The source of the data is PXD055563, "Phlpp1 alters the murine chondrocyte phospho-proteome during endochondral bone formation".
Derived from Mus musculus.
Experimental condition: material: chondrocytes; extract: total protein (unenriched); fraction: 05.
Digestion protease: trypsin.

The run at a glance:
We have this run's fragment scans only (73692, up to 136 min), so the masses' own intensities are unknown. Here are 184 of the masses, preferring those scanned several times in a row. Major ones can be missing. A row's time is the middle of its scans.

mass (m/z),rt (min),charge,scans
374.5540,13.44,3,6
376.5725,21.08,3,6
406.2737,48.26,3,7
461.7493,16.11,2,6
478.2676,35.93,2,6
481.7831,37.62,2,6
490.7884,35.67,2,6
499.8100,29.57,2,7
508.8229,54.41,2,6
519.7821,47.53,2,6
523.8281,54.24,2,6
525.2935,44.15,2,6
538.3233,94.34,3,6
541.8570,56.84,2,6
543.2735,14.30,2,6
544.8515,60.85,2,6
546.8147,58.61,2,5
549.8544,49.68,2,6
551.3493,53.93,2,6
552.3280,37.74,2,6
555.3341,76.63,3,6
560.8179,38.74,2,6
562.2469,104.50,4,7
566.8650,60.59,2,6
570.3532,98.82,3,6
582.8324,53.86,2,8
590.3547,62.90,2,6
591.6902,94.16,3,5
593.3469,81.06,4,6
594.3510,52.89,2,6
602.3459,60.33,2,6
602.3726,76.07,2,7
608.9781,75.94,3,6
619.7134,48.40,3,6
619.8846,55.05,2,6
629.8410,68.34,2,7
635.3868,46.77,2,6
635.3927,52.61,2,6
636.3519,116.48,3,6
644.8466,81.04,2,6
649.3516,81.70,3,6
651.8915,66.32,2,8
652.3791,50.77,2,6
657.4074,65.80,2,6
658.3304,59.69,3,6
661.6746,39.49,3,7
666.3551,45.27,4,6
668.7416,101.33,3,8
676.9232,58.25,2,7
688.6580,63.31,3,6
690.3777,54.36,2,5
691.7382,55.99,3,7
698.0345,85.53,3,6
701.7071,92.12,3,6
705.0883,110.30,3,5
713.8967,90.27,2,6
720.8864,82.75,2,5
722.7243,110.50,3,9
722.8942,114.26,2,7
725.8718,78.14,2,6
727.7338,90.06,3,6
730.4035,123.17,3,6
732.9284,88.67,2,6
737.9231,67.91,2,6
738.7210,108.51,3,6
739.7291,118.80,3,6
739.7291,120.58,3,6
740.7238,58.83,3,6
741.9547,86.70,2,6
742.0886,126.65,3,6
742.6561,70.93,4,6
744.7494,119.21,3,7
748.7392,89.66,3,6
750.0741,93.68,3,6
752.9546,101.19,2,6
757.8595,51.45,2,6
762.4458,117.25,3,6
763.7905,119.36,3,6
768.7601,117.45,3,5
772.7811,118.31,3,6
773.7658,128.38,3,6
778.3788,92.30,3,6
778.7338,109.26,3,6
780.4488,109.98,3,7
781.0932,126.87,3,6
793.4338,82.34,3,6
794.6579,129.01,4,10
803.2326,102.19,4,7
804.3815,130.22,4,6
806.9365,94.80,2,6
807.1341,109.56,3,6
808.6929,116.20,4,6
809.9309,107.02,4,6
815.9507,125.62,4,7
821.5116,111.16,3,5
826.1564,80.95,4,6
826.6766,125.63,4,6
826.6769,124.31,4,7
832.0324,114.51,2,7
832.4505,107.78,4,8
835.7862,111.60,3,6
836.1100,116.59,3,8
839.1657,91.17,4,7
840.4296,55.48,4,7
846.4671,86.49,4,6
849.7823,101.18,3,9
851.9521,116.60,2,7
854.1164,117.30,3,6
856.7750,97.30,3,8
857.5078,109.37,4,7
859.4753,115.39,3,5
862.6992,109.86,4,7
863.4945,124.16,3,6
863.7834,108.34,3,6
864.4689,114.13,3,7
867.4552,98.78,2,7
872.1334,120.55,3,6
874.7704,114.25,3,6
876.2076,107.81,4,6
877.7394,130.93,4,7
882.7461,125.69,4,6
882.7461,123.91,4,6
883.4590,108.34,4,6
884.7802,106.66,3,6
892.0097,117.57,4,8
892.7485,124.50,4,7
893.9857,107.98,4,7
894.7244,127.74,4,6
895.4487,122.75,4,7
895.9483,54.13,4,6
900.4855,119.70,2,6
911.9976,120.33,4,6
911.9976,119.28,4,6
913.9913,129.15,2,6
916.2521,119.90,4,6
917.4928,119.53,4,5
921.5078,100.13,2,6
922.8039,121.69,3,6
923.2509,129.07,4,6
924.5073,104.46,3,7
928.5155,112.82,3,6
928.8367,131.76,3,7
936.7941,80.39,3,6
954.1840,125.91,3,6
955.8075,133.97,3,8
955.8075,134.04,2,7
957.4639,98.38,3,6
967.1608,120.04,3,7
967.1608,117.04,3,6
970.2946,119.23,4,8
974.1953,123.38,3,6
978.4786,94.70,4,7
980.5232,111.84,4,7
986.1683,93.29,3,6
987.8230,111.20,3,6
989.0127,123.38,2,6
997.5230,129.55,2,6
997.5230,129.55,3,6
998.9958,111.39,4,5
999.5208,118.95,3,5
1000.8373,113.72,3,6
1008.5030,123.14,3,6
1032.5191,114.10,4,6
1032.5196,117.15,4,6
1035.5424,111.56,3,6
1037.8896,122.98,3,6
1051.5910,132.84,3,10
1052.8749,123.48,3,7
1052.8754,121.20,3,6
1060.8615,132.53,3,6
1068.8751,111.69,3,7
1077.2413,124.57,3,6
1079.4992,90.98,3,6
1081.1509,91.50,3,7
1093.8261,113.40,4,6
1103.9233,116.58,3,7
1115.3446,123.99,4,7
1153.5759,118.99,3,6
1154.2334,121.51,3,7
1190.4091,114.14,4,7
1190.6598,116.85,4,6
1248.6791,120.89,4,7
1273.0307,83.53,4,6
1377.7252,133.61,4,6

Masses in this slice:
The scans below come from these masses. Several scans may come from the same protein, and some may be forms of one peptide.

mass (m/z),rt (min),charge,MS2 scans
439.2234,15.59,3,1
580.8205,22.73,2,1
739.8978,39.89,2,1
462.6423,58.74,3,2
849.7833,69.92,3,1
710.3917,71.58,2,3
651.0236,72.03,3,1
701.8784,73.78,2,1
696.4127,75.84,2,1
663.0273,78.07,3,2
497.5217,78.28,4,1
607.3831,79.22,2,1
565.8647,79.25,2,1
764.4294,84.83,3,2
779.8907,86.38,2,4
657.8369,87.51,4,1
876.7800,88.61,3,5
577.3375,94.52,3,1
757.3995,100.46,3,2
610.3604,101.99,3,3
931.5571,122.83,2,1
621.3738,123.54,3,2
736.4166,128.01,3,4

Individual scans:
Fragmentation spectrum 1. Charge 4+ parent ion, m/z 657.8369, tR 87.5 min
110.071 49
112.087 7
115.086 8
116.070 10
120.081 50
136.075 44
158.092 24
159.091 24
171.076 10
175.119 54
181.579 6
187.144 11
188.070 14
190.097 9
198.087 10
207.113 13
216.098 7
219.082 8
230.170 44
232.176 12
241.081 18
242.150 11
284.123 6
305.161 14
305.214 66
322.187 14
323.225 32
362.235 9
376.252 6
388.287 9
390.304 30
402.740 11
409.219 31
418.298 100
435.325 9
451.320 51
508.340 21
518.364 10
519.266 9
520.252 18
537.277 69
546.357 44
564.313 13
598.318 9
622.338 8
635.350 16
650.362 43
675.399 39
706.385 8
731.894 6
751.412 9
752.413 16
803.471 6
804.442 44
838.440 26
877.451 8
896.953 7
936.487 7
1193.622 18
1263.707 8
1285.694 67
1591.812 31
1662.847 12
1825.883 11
Peaks accounted for: y1 +R 175.12, y2 +F 322.19, y3 +S 409.22, y4 +Q 537.28, y5 +L 650.36, y6 +T 751.41, y7 +S 838.44, b1 +(+304.21)-L 418.30, b2 +Q 546.36, b3 +E 675.40, b4 +E 804.44, y1-NH3 158.09, y2-NH3 305.16, y4-H2O 519.27, y4-NH3 520.25, a1 390.30, a2 518.36, int QS-H2O 198.09, int QS 216.10, int LQ 242.15, immonium R-NH3 112.09, immonium F 120.08, intact tag 305.21
Shortlist: {"(+304.21)-LQEEMLQREEAESTLQSFR": "very strong"}

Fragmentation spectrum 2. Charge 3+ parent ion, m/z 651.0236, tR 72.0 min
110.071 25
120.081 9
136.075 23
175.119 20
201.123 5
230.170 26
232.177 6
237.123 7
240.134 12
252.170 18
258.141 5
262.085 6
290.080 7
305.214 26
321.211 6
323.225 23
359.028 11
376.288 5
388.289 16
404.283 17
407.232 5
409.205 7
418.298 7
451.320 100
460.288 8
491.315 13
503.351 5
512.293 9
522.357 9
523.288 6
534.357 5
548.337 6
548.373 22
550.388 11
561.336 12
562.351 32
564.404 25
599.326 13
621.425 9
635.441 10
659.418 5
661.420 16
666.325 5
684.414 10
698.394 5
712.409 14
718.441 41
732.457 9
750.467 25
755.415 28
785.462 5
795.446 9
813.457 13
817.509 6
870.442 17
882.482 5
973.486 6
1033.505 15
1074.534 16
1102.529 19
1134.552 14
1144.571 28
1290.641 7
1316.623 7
Peaks accounted for: y1 +K(+304.21) 451.32, y2 +L 564.40, y3 +A 635.44, y4 +D 750.47, b4 512.29, b5 +S 599.33, b6 +L 712.41, b7 +T 813.46, b7(2+) 407.23, b8 +C(+57.02) 973.49, b9 +E 1102.53, b11 +VD 1316.62, y4-H2O 732.46, b7-H2O 795.45, a6 684.41, a7 785.46, a9 1074.53, intact tag 305.21
Shortlist: {"RQVQSLTC(+57.02)EVDALK(+304.21)": "very strong"}

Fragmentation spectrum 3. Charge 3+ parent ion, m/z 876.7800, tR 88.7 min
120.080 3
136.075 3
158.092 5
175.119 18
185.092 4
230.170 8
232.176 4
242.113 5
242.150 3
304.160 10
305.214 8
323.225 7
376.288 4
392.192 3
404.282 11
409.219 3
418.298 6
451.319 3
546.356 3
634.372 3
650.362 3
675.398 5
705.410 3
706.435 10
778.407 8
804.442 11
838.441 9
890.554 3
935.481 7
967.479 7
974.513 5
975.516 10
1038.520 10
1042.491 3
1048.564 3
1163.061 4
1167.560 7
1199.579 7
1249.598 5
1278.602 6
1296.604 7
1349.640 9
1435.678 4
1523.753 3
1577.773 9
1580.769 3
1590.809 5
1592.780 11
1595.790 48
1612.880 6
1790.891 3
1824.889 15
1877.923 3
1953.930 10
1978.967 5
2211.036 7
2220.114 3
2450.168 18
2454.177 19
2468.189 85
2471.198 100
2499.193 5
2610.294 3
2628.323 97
The same neutral mass as scan 1, in a different charge state. The peaks in common include that scan's b1, b2, b3, b4, y1, y3, y5 and y7.
Peaks accounted for: y1 +R 175.12, y3 +SF 409.22, y5 +LQ 650.36, y7 +ST 838.44, y8 +E 967.48, y9 +A 1038.52, y10 +E 1167.56, y11 +E 1296.60, y13 +QR 1580.77, y15 +ML 1824.89, y16 +E 1953.93, y18 +QE 2211.04, b1 +(+304.21)-L 418.30, b2 +Q 546.36, b3 +E 675.40, b4 +E 804.44, b5 +M 935.48, b6 +L 1048.56, b10 1590.81, b12 +AE 1790.89, b13 +S 1877.92, b14 +T 1978.97, b16 +LQ 2220.11, y1-NH3 158.09, y3-NH3 392.19, y11-H2O 1278.60, y12-NH3 1435.68, prec 2628.32, immonium F 120.08, intact tag 305.21
Shortlist: {"(+304.21)-LQEEMLQREEAESTLQSFR": "very strong"}

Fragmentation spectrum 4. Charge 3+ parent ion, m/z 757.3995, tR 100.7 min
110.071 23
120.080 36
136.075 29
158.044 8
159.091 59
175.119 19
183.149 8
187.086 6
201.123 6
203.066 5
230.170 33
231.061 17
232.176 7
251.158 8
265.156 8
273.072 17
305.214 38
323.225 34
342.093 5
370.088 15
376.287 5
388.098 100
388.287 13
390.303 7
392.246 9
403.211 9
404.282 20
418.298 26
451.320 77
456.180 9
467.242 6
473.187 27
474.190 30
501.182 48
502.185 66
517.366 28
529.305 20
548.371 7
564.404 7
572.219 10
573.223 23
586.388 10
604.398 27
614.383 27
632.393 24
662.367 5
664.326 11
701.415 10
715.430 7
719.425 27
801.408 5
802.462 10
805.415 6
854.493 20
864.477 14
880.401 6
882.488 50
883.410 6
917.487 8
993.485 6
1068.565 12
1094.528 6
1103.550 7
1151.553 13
Peaks accounted for: y1 +K(+304.21) 451.32, y2 +Y 614.38, y3 +T 715.43, y4 +S 802.46, y5 +D 917.49, y7 +GE 1103.55, b1 +(+304.21)-V 404.28, b2 +L 517.37, b3 +N(+0.98) 632.39, b4 +S 719.43, b5 +Y 882.49, b6 +W 1068.57, b4-H2O 701.42, b5-H2O 864.48, a1 376.29, a3 604.40, a5 854.49, immonium Y 136.08, immonium W 159.09, intact tag 305.21
Shortlist: {"(+304.21)-VLN(+0.98)SYWVGEDSTYK(+304.21)": "very strong"}

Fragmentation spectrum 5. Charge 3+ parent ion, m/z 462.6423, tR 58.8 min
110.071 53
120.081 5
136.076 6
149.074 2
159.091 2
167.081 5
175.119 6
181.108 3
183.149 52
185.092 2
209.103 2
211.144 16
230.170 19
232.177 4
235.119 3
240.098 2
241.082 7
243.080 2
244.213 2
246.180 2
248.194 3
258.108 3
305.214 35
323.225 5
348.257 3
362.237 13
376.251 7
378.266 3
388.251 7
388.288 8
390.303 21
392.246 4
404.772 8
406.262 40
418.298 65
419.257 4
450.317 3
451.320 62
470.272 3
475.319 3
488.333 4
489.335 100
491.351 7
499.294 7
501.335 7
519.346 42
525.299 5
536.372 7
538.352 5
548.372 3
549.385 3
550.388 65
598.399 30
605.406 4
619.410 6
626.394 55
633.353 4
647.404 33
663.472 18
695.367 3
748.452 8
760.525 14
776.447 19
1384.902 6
Peaks accounted for: y1 +K(+304.21) 451.32, y2 +V 550.39, y3 +I 663.47, y4 +P 760.53, b1 +(+304.21)-I 418.30, b2 +A 489.34, b3 +H 626.39, a1 390.30, a3 598.40, int AH-CO 181.11, int PI-CO 183.15, int AH 209.10, int PI 211.14, int HP 235.12, immonium H 110.07, intact tag 305.21
Shortlist: {"(+304.21)-IAHPIVK(+304.21)": "very strong"}

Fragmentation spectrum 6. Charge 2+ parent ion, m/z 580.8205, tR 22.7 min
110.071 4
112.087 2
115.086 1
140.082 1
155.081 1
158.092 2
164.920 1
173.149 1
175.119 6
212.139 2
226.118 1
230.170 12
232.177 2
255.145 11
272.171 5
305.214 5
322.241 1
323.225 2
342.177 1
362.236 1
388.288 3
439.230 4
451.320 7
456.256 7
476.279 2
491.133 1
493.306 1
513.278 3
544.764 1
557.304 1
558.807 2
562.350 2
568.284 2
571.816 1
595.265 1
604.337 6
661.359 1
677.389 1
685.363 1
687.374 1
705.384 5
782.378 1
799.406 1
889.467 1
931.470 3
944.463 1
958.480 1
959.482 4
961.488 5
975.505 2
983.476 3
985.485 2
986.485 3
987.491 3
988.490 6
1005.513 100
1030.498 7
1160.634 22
Peaks accounted for: y1 +R 175.12, y2 +P 272.17, y4 +PS 456.26, y5 +T 557.30, y6 +Q 685.36, y7 +N 799.41, b1 +(+304.21)-G 362.24, b2 +N 476.28, b3 +Q 604.34, b4 +T 705.38, b6 +PS 889.47, y1-NH3 158.09, y2-NH3 255.15, y3-NH3 342.18, y4-NH3 439.23, y7-NH3 782.38, b4-H2O 687.37, a4 677.39, prec-H2O(2+) 571.82, prec 1160.63, immonium R-NH3 112.09, intact tag 305.21
Shortlist: {"(+304.21)-GNQTPSPR": "very strong"}

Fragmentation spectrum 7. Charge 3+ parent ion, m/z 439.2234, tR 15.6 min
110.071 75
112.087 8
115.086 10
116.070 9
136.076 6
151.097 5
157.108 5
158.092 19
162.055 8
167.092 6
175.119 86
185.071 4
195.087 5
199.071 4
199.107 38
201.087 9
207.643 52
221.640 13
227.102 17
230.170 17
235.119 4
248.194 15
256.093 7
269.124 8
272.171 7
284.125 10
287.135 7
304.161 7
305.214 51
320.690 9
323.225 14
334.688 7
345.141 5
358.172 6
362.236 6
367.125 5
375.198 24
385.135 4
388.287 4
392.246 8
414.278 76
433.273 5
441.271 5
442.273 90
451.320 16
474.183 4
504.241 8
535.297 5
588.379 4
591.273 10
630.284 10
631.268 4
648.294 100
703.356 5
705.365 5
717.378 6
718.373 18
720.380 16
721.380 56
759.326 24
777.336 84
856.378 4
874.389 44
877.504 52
Peaks accounted for: y1 +R 175.12, y2 +E 304.16, y3 +A 375.20, y4 +E 504.24, y5 +S 591.27, y6 +G 648.29, y7 +E 777.34, y8 +P 874.39, b1 +(+304.21)-H 442.27, b1(2+) 221.64, b3(2+) +PE 334.69, y1-H2O 157.11, y1-NH3 158.09, y2-NH3 287.14, y3-NH3 358.17, y6-H2O 630.28, y6-NH3 631.27, y7-H2O 759.33, y8-H2O 856.38, a1 414.28, int PE-CO 199.11, int EA 201.09, int PE 227.10, int PEG 284.13, int GSEA 345.14, immonium H 110.07, immonium R-NH3 112.09, intact tag 305.21
Shortlist: {"(+304.21)-HPEGSEAER": "very strong"}

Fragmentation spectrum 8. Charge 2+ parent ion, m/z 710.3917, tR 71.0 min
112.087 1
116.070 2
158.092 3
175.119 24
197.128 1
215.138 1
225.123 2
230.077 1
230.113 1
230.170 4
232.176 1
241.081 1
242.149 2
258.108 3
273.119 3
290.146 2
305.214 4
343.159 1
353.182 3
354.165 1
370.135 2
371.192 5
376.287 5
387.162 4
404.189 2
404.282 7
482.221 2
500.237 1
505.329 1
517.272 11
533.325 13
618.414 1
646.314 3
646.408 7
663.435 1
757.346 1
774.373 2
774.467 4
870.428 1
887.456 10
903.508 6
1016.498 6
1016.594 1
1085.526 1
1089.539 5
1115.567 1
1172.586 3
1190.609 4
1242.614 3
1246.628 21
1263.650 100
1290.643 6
Peaks accounted for: y1 +R 175.12, y2 +D 290.15, y3 +N 404.19, y4 +L 517.27, y5 +E 646.31, y6 +Q 774.37, y7 +L 887.46, y8 +E 1016.50, b1 +(+304.21)-V 404.28, b2 +E 533.33, b3 +L 646.41, b4 +Q 774.47, b5 +E 903.51, b6 +L 1016.59, y1-NH3 158.09, y2-NH3 273.12, y3-NH3 387.16, y6-NH3 757.35, y7-NH3 870.43, a1 376.29, a2 505.33, a3 618.41, int LND 343.16, int ELQ-H2O 353.18, int ELQ 371.19, int ELQE 500.24, immonium R-NH3 112.09, intact tag 305.21
Shortlist: {"(+304.21)-VELQELNDR": "very strong"}

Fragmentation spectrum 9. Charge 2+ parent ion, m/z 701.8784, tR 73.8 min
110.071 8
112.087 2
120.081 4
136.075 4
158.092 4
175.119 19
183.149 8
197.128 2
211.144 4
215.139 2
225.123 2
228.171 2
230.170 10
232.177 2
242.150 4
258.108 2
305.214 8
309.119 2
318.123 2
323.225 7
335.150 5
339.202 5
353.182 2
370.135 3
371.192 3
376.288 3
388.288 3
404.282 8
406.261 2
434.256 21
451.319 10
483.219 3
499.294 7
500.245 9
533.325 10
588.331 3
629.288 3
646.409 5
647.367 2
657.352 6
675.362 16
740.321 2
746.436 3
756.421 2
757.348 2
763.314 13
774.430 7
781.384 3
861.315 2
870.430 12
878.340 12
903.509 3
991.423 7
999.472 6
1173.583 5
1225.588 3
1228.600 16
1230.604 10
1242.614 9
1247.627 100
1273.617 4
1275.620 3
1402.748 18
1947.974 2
Relative to scan 8, the neutral mass is about 17.03 Da lighter. Shared peaks include that scan's b1, b2, b3, b5 and y1. Shifted by that mass: that scan's y4 to 500.25, y5 to 629.29, y6 to 757.35, y7 to 870.43, y8 to 999.47.
Peaks accounted for: y1 +R 175.12, y4 +LN(-17.03)D 500.25, y5 +E 629.29, y6 +Q 757.35, y7 +L 870.43, y8 +E 999.47, b1 +(+304.21)-V 404.28, b2 +E 533.33, b3 +L 646.41, b5 +QE 903.51, y1-NH3 158.09, y3-NH3 370.14, y4-NH3 483.22, y6-NH3 740.32, a1 376.29, prec 1402.75, immonium R-NH3 112.09, intact tag 305.21
Shortlist: {"(+304.21)-VELQELN(-17.03)DR": "moderate"}

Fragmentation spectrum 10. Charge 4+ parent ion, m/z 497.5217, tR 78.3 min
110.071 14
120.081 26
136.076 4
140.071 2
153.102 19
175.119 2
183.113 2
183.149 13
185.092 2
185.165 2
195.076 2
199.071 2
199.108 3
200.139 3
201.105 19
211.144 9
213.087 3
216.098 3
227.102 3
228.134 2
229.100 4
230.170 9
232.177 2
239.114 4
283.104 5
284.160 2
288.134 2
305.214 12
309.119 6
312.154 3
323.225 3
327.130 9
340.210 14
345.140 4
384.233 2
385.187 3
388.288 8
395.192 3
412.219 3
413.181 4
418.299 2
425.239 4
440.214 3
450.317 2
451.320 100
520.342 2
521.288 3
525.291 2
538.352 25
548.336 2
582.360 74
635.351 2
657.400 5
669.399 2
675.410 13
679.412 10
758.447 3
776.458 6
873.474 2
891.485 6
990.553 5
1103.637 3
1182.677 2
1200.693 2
Peaks accounted for: y1 +K(+304.21) 451.32, y2 +S 538.35, y3 +H 675.41, y4 +T 776.46, y5 +D 891.49, y6 +V 990.55, y7 +L 1103.64, y8 +P 1200.69, b3 +ETN 345.14, y2-H2O 520.34, y3-H2O 657.40, y4-H2O 758.45, y5-H2O 873.47, y8-H2O 1182.68, b2-H2O 213.09, b3-H2O 327.13, b4-H2O 440.21, int LP-CO 183.15, int NL-CO 200.14, int LP 211.14, int TN 216.10, int NL 228.13, int TH 239.11, int PLVD 425.24, immonium H 110.07, intact tag 305.21
Shortlist: {"ETNLESLPLVDTHSK(+304.21)": "very strong"}

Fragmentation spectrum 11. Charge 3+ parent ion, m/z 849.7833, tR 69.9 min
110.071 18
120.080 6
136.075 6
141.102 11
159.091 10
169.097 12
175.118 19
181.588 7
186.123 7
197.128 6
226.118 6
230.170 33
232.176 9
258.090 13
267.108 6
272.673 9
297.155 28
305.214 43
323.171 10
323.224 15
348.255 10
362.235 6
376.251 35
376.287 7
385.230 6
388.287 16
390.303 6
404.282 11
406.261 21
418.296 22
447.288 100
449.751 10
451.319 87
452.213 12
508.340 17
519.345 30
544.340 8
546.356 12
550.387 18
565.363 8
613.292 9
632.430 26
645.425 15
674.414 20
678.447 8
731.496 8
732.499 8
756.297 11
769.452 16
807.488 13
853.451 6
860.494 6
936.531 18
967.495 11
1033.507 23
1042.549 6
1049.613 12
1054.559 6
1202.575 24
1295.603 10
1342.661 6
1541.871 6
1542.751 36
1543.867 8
Peaks accounted for: y1 +K(+304.21) 451.32, y2 +V 550.39, y3 +Q 678.45, y4 +E 807.49, y5 +E 936.53, y6 +L 1049.61, b1 +(+304.21)-A 376.25, b2 +A 447.29, b3 +P 544.34, b5 +PQ 769.45, b8 +ESG 1042.55, b9 +C(+57.02) 1202.58, a1 348.26, int PAQ 297.16, int PPQ 323.17, int PPQE 452.21, intact tag 305.21
Shortlist: {"(+304.21)-AAPPQESGC(+57.02)PAQLEEQVK(+304.21)": "very strong"}

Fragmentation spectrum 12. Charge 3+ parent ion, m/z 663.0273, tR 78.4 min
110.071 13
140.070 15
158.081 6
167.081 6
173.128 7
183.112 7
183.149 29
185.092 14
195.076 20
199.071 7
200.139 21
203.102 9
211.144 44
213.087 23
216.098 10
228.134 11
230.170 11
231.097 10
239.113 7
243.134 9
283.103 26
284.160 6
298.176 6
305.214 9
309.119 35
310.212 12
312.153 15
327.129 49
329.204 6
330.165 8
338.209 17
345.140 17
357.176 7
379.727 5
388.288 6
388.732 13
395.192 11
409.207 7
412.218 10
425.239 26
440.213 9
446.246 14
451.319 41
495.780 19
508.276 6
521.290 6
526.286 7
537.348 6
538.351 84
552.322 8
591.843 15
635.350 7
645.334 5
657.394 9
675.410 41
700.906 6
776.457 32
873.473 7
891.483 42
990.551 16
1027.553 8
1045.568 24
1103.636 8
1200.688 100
Same neutral mass as scan 10, in a different charge state and at about the same time. The peaks in common include that scan's y1, y2, y3, y4, y5, y6, y7 and y8.
Peaks accounted for: y1 +K(+304.21) 451.32, y2 +S 538.35, y3 +H 675.41, y3(2+) 338.21, y4 +T 776.46, y4(2+) 388.73, y5 +D 891.48, y5(2+) 446.25, y6 +V 990.55, y6(2+) 495.78, y7 +L 1103.64, y7(2+) 552.32, y8 +P 1200.69, y9(2+) +L 657.39, y10(2+) +S 700.91, b2 +ET 231.10, b3 +N 345.14, y3-H2O(2+) 329.20, y4-H2O(2+) 379.73, y5-H2O 873.47, y8-H2O(2+) 591.84, b2-H2O 213.09, b3-H2O 327.13, b4-H2O 440.21, a2 203.10, int LP-CO 183.15, int NL-CO 200.14, int LP 211.14, int TN 216.10, int NL 228.13, int TH 239.11, int LE 243.13, int SLP 298.18, int PLV 310.21, int LES-H2O 312.15, int LES 330.17, int NLE 357.18, int PLVD 425.24, int PLVDT 526.29, immonium H 110.07, intact tag 305.21
Shortlist: {"ETNLESLPLVDTHSK(+304.21)": "very strong"}

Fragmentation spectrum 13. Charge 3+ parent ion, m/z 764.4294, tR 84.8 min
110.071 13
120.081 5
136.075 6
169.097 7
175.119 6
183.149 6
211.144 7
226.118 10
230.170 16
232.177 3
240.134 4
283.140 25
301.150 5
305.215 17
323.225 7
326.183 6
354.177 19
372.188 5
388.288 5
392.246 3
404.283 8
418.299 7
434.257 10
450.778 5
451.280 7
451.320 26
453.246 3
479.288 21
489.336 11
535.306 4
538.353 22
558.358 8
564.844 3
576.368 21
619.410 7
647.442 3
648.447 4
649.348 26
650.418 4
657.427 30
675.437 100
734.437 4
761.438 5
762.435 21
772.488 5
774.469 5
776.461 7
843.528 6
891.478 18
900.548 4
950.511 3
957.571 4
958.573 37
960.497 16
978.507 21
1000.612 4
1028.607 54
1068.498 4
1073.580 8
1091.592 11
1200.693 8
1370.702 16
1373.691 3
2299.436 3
Compared with scan 12, this peptide measures about 304.21 Da heavier. Shared peaks include scan 12's y1, y2, y4 and y8. Shifted by that mass: scan 12's b2 to 535.31, b3 to 649.35.
Peaks accounted for: y1 +K(+304.21) 451.32, y2 +S 538.35, y4 +TH 776.46, y8 1200.69, b1 +(+304.21)-E 434.26, b2 +T 535.31, b3 +N 649.35, b4 +L 762.44, b5 +E 891.48, b6 +S 978.51, b7 +L 1091.59, b6-H2O 960.50, b7-H2O 1073.58, a4 734.44, a6 950.51, immonium H 110.07, intact tag 305.22
Shortlist: {"(+304.21)-ETNLESLPLVDTHSK(+304.21)": "very strong"}

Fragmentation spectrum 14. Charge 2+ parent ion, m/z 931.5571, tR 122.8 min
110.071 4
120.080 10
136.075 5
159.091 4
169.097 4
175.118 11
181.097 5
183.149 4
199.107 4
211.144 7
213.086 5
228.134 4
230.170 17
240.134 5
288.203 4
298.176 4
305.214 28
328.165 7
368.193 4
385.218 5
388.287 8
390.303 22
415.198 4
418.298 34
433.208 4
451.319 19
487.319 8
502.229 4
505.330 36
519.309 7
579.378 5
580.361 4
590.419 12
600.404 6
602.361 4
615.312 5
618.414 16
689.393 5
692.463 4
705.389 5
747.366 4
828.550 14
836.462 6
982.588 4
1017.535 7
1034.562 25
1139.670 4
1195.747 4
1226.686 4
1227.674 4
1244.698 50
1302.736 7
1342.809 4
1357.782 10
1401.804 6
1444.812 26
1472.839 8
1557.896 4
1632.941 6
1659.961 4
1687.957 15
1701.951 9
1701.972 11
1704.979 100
Peaks accounted for: y1 +R 175.12, y2 +L 288.20, y5 +SLN 602.36, y6 +S 689.39, y7 +F 836.46, y9 +PT 1034.56, y11 +PL 1244.70, y12 +L 1357.78, y13 +S 1444.81, b1 +(+304.21)-I 418.30, b2 +S 505.33, b3 +L 618.41, b5 +PL 828.55, y3-NH3 385.22, y9-NH3 1017.54, y11-H2O 1226.69, y11-NH3 1227.67, b2-H2O 487.32, b3-H2O 600.40, b12-NH3 1557.90, a1 390.30, a3 590.42, int PT-H2O 181.10, int LP-CO 183.15, int PT 199.11, int LP 211.14, int LN 228.13, int SLP 298.18, int PTFS 433.21, immonium F 120.08, intact tag 305.21
Shortlist: {"(+304.21)-ISLPLPTFSSLNLR": "very strong"}
Apparently also in the isolation window: (+304.21)-EK(+304.21)LC(+57.02)YVALDFEQEMATAASSSSLEK(+304.21), 4+, precursor 930.74. Ions: y1 451.32, y2 580.36, b4 1139.67, b5 1302.74, b6 1401.80, b7 1472.84

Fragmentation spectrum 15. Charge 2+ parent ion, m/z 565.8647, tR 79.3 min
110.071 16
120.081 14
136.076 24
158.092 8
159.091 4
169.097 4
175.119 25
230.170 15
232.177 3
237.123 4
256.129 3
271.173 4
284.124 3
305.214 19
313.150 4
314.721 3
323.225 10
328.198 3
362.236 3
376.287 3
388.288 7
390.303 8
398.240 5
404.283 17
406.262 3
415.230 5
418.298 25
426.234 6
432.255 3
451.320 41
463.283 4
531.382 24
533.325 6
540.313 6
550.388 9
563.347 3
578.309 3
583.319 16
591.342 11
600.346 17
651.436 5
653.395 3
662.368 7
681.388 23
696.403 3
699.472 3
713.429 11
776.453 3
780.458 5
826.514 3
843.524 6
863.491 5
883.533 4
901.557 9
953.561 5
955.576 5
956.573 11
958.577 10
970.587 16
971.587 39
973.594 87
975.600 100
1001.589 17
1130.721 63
Peaks accounted for: y1 +R 175.12, y4 +SGL 432.26, y6 +PA 600.35, y7 +L 713.43, b1 +(+304.21)-L 418.30, b2 +L 531.38, b4 +PA 699.47, b6 +SG 843.52, y1-NH3 158.09, y2-NH3 271.17, y3-NH3 328.20, y4-NH3 415.23, y6-NH3 583.32, y7-NH3 696.40, a1 390.30, prec 1130.72, intact tag 305.21
Shortlist: {"(+304.21)-LLPASGLR": "very strong"}

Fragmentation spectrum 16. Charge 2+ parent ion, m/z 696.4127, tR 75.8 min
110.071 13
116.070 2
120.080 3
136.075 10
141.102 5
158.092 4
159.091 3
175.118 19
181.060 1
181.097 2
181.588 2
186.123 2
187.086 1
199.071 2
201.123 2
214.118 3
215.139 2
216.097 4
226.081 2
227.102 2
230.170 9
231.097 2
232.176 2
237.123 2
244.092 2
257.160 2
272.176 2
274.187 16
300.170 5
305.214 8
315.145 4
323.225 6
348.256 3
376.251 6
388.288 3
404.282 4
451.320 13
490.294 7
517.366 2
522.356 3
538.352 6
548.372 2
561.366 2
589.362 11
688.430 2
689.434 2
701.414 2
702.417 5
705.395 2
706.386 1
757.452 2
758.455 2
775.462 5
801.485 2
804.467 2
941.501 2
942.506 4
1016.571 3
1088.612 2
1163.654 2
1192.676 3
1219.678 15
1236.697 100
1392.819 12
Peaks accounted for: y1 +R 175.12, y2 +V 274.19, y9 1016.57, b1 +(+304.21)-A 376.25, b2 +N 490.29, b3 +V 589.36, b4 +V 688.43, b5 +S 775.46, y1-NH3 158.09, y2-NH3 257.16, b5-H2O 757.45, a1 348.26, a3 561.37, intact tag 305.21
Shortlist: {"(+304.21)-ANVVSLTEVR": "very strong"}

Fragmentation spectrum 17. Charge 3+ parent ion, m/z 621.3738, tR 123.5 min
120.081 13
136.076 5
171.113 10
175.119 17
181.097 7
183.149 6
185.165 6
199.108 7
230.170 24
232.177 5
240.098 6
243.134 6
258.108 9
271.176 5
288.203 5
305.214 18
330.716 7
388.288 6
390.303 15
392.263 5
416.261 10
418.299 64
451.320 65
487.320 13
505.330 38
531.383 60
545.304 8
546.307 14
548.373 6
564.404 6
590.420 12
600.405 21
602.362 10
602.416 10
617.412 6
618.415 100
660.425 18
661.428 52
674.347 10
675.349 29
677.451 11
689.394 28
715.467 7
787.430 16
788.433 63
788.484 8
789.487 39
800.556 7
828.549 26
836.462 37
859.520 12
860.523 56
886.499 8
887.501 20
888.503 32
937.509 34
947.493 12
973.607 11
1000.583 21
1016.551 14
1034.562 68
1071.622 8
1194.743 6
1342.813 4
Same neutral mass as scan 14, at another charge. Shared peaks include scan 14's b3, b5, y1, y2, y5, y6, y7 and y9.
Peaks accounted for: y1 +R 175.12, y2 +L 288.20, y5 +SLN 602.36, y6 +S 689.39, y7 +F 836.46, y8 +T 937.51, y9 +P 1034.56, b1 +(+304.21)-I 418.30, b2 +S 505.33, b3 +L 618.42, b4 +P 715.47, b5 +L 828.55, y2-NH3 271.18, y9-H2O 1016.55, b2-H2O 487.32, b3-H2O 600.41, a1 390.30, a3 590.42, a5 800.56, int PT-CO 171.11, int PT-H2O 181.10, int PT 199.11, immonium F 120.08, intact tag 305.21
Shortlist: {"(+304.21)-ISLPLPTFSSLNLR": "very strong"}
Apparently also in the isolation window: (+304.21)-LLEQALVIEEQLR, 3+, precursor 620.04. Ions: y3 416.26, b2 531.38, y4 545.30, b3 660.43, y5 674.35, y6 787.43, b4 788.48, b5 859.52, y7 886.50

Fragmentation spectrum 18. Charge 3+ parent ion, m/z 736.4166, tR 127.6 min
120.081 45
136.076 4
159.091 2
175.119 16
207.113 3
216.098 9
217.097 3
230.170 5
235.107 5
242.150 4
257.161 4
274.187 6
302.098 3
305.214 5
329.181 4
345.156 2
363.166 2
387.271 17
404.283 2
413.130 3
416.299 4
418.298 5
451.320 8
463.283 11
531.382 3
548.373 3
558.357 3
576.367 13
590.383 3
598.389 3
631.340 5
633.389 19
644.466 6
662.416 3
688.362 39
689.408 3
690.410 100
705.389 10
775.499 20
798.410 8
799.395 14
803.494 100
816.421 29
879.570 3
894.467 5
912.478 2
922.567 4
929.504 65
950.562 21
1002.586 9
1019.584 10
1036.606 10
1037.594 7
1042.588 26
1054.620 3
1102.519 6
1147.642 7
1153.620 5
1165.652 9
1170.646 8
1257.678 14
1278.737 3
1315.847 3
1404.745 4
Peaks accounted for: y1 +R 175.12, y2 +V 274.19, y3 +I 387.27, y5 +ED 631.34, y6 +G 688.36, y7 +Q 816.42, y8 +L 929.50, y9 +I 1042.59, y10 +Q 1170.65, y11 +S 1257.68, y12 +F 1404.75, b2 +(+304.21)-GT 463.28, b3 +L 576.37, b4 +G 633.39, b5 +G 690.41, b6 +L 803.49, b7 +F 950.56, b8 +S 1037.59, b9 +Q 1165.65, b10 +I 1278.74, y2-NH3 257.16, y7-H2O 798.41, y7-NH3 799.40, y8-NH3 912.48, y10-NH3 1153.62, b3-H2O 558.36, b8-H2O 1019.58, b9-H2O 1147.64, a3 548.37, a5 662.42, a6 775.50, a7 922.57, int FS-CO 207.11, int SQ 216.10, int FS-H2O 217.10, int FS 235.11, int QI 242.15, int GED 302.10, int SQI 329.18, int FSQ-H2O 345.16, int FSQ 363.17, immonium F 120.08, intact tag 305.21
Shortlist: {"(+304.21)-GTLGGLFSQILQGEDIVR": "very strong"}

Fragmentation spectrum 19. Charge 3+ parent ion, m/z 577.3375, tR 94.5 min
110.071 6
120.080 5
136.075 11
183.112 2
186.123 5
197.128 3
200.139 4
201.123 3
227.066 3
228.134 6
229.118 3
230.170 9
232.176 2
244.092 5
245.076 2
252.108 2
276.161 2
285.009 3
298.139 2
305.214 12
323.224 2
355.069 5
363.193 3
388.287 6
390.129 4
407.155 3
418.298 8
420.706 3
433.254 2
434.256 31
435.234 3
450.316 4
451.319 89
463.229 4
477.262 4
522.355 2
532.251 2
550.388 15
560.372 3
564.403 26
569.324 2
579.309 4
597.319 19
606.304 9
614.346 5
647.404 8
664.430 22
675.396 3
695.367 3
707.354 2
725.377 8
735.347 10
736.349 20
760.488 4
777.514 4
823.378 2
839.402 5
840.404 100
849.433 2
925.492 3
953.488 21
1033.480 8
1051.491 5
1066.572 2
Peaks accounted for: y1 +K(+304.21) 451.32, y2 +V 550.39, y3 +N 664.43, y4 +L 777.51, b1 +(+304.21)-E 434.26, b2 +Y 597.32, b3 +Q 725.38, b4 +D 840.40, b5 +L 953.49, b6 +L 1066.57, y3-NH3 647.40, y4-NH3 760.49, b2-H2O 579.31, b4-NH3 823.38, a2 569.32, a5 925.49, int LN-CO 200.14, int DL-CO 201.12, int LN 228.13, int DL 229.12, int QD 244.09, int YQD 407.16, immonium Y 136.08, intact tag 305.21
Shortlist: {"(+304.21)-EYQDLLNVK(+304.21)": "very strong"}

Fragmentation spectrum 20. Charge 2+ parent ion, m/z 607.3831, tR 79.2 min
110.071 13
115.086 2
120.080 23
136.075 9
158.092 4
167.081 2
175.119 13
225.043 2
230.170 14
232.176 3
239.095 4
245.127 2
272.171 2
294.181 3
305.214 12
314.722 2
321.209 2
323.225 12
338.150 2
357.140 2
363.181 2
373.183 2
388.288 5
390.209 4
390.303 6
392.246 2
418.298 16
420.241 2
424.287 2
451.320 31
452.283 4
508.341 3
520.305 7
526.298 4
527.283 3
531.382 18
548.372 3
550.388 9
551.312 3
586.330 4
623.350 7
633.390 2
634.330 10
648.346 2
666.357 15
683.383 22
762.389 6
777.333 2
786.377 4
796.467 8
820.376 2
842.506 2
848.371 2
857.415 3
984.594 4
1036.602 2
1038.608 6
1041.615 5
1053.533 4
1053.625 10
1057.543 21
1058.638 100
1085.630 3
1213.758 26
Peaks accounted for: y1 +R 175.12, y4 +GTG 390.21, y6 +PV 586.33, y7 +P 683.38, y8 +L 796.47, b1 +(+304.21)-L 418.30, b2 +L 531.38, y1-NH3 158.09, y4-NH3 373.18, y7-NH3 666.36, a1 390.30, prec 1213.76, int PPV 294.18, intact tag 305.21
Shortlist: {"(+304.21)-LLPPVGTGR": "very strong"}

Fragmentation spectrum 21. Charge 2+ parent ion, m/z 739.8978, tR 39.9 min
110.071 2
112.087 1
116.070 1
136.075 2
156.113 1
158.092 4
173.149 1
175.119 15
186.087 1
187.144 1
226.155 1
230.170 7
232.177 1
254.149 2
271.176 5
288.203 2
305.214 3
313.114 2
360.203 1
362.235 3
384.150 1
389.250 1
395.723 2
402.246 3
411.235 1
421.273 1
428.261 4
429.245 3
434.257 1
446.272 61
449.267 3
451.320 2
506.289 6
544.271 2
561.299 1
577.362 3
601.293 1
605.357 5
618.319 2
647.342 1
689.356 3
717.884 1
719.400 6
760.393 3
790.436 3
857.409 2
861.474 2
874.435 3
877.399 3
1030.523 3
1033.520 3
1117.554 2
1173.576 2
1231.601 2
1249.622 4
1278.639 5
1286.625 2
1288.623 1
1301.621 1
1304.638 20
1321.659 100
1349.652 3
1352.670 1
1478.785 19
Peaks accounted for: y1 +R 175.12, y2 +I 288.20, y3 +T 389.25, y4 +G 446.27, y5 +D 561.30, y6 +G 618.32, y7 +A 689.36, y8 +A 760.39, y9 +N 874.44, y11 +GV 1030.52, y12 +S 1117.55, b1 +(+304.21)-G 362.24, b2 +S 449.27, b3 +G 506.29, b4 +V 605.36, b5 +N 719.40, b6 +A 790.44, b7 +A 861.47, b9 +GD 1033.52, y1-NH3 158.09, y2-NH3 271.18, y4-H2O 428.26, y4-NH3 429.25, y5-NH3 544.27, y6-NH3 601.29, y9-NH3 857.41, b11-H2O 1173.58, a2 421.27, a4 577.36, prec 1478.79, int NA 186.09, immonium R-NH3 112.09, intact tag 305.21
Shortlist: {"(+304.21)-GSGVNAAGDGTIR": "very strong"}

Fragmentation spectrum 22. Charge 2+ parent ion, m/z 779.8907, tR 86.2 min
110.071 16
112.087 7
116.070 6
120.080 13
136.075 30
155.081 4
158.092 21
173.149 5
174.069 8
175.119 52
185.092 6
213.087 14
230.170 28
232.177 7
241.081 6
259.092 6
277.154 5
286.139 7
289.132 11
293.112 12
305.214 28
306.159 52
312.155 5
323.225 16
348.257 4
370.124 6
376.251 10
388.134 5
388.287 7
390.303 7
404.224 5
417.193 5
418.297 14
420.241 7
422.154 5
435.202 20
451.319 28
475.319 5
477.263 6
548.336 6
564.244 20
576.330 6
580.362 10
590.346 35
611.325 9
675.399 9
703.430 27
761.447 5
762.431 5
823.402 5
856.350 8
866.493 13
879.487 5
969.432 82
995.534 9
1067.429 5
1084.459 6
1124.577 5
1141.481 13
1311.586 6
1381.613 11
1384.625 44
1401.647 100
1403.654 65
Peaks accounted for: y1 +R 175.12, y2 +M 306.16, y3 +E 435.20, y4 +E 564.24, y6 +YE 856.35, y7 +L 969.43, y8 +D 1084.46, y9 +G 1141.48, b1 +(+304.21)-L 418.30, b2 +G 475.32, b3 +D 590.35, b4 +L 703.43, b5 +Y 866.49, b6 +E 995.53, b7 +E 1124.58, y1-NH3 158.09, y2-NH3 289.13, y3-H2O 417.19, y8-NH3 1067.43, a1 390.30, int EE-H2O 241.08, int EE 259.09, int LY 277.15, int GDL 286.14, int YE 293.11, int EEE-H2O 370.12, int EEE 388.13, int YEE 422.15, immonium R-NH3 112.09, immonium Y 136.08, intact tag 305.21
Shortlist: {"(+304.21)-LGDLYEEEMR": "very strong"}

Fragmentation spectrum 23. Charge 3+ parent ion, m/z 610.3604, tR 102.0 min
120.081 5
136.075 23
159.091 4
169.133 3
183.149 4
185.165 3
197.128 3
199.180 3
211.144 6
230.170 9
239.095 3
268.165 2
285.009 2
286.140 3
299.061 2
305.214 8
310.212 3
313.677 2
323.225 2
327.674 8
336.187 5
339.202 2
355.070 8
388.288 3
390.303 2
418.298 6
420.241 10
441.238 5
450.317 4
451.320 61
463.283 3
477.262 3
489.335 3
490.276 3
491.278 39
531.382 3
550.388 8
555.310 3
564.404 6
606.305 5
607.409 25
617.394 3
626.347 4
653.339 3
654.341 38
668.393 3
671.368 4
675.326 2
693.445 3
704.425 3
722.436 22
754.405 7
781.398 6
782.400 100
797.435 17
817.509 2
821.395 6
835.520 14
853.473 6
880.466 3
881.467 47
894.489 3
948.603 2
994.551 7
Peaks accounted for: y1 +K(+304.21) 451.32, y2 +V 550.39, y3 +G 607.41, y4 +D 722.44, y5 +L 835.52, y6 +I 948.60, b1 +(+304.21)-D 420.24, b2 +A 491.28, b3 +Y 654.34, b4 +Q 782.40, b5 +V 881.47, b6 +I 994.55, y4-H2O 704.43, y5-H2O 817.51, a2 463.28, a3 626.35, a4 754.41, a5 853.47, int LDG 286.14, immonium Y 136.08, intact tag 305.21
Shortlist: {"(+304.21)-DAYQVILDGVK(+304.21)": "very strong"}

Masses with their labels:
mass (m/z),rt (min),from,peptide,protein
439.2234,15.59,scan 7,(+304.21)-HPEGSEAER,Tgm1
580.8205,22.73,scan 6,(+304.21)-GNQTPSPR,Ddx20
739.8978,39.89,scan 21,(+304.21)-GSGVNAAGDGTIR,Tgm1
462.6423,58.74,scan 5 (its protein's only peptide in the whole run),(+304.21)-IAHPIVK(+304.21),Fam76b (rests on one peptide)
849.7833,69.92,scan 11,(+304.21)-AAPPQESGC(+57.02)PAQLEEQVK(+304.21),Ddx20
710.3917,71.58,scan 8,(+304.21)-VELQELNDR,Vim (or a close relative)
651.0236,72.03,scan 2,RQVQSLTC(+57.02)EVDALK(+304.21),Vim
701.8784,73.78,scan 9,(+304.21)-VELQELN(-17.03)DR (uncertain),"Vim (or a close relative), if the peptide is right"
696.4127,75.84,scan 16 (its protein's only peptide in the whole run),(+304.21)-ANVVSLTEVR,Dnttip2 (rests on one peptide)
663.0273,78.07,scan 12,ETNLESLPLVDTHSK(+304.21),Vim
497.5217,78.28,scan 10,ETNLESLPLVDTHSK(+304.21),Vim
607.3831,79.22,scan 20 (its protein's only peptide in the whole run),(+304.21)-LLPPVGTGR,Uckl1 (rests on one peptide)
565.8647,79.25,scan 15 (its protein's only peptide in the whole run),(+304.21)-LLPASGLR,Mpv17l2 (rests on one peptide)
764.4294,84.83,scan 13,(+304.21)-ETNLESLPLVDTHSK(+304.21),Vim
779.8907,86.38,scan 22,(+304.21)-LGDLYEEEMR,Vim
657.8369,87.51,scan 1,(+304.21)-LQEEMLQREEAESTLQSFR,Vim
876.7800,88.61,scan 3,(+304.21)-LQEEMLQREEAESTLQSFR,Vim
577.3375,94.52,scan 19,(+304.21)-EYQDLLNVK(+304.21),Vim (or a close relative)
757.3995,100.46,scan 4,(+304.21)-VLN(+0.98)SYWVGEDSTYK(+304.21),Rpl15
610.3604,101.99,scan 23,(+304.21)-DAYQVILDGVK(+304.21),Api5
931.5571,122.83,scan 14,(+304.21)-ISLPLPTFSSLNLR,Vim
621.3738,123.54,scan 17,(+304.21)-ISLPLPTFSSLNLR,Vim
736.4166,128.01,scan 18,(+304.21)-GTLGGLFSQILQGEDIVR,Api5

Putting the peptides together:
- Scans 1, 2, 3, 8, 10, 12, 13, 14, 17, 19 and 22: 7 peptides of Vimentin (Vim, P20152). These scans cover residues 105-113, 146-155, 189-207, 321-334, 382-390 and 411-439 of its 466 residues. 2 of the peptides could also come from a close relative. Scan 9 may belong here too.
- Scans 6 and 11: 2 peptides of Probable ATP-dependent RNA helicase DDX20 (Ddx20, Q9JJY4). These scans cover residues 491-498 and 530-547 of its 825 residues.
- Scans 7 and 21: 2 peptides of Protein-glutamine gamma-glutamyltransferase K (Tgm1, Q9JLF6). These scans cover residues 93-105 and 545-553 of its 815 residues.
- Scans 18 and 23: 2 peptides of Apoptosis inhibitor 5 (Api5, O35841). These scans cover residues 26-36 and 131-148 of its 504 residues.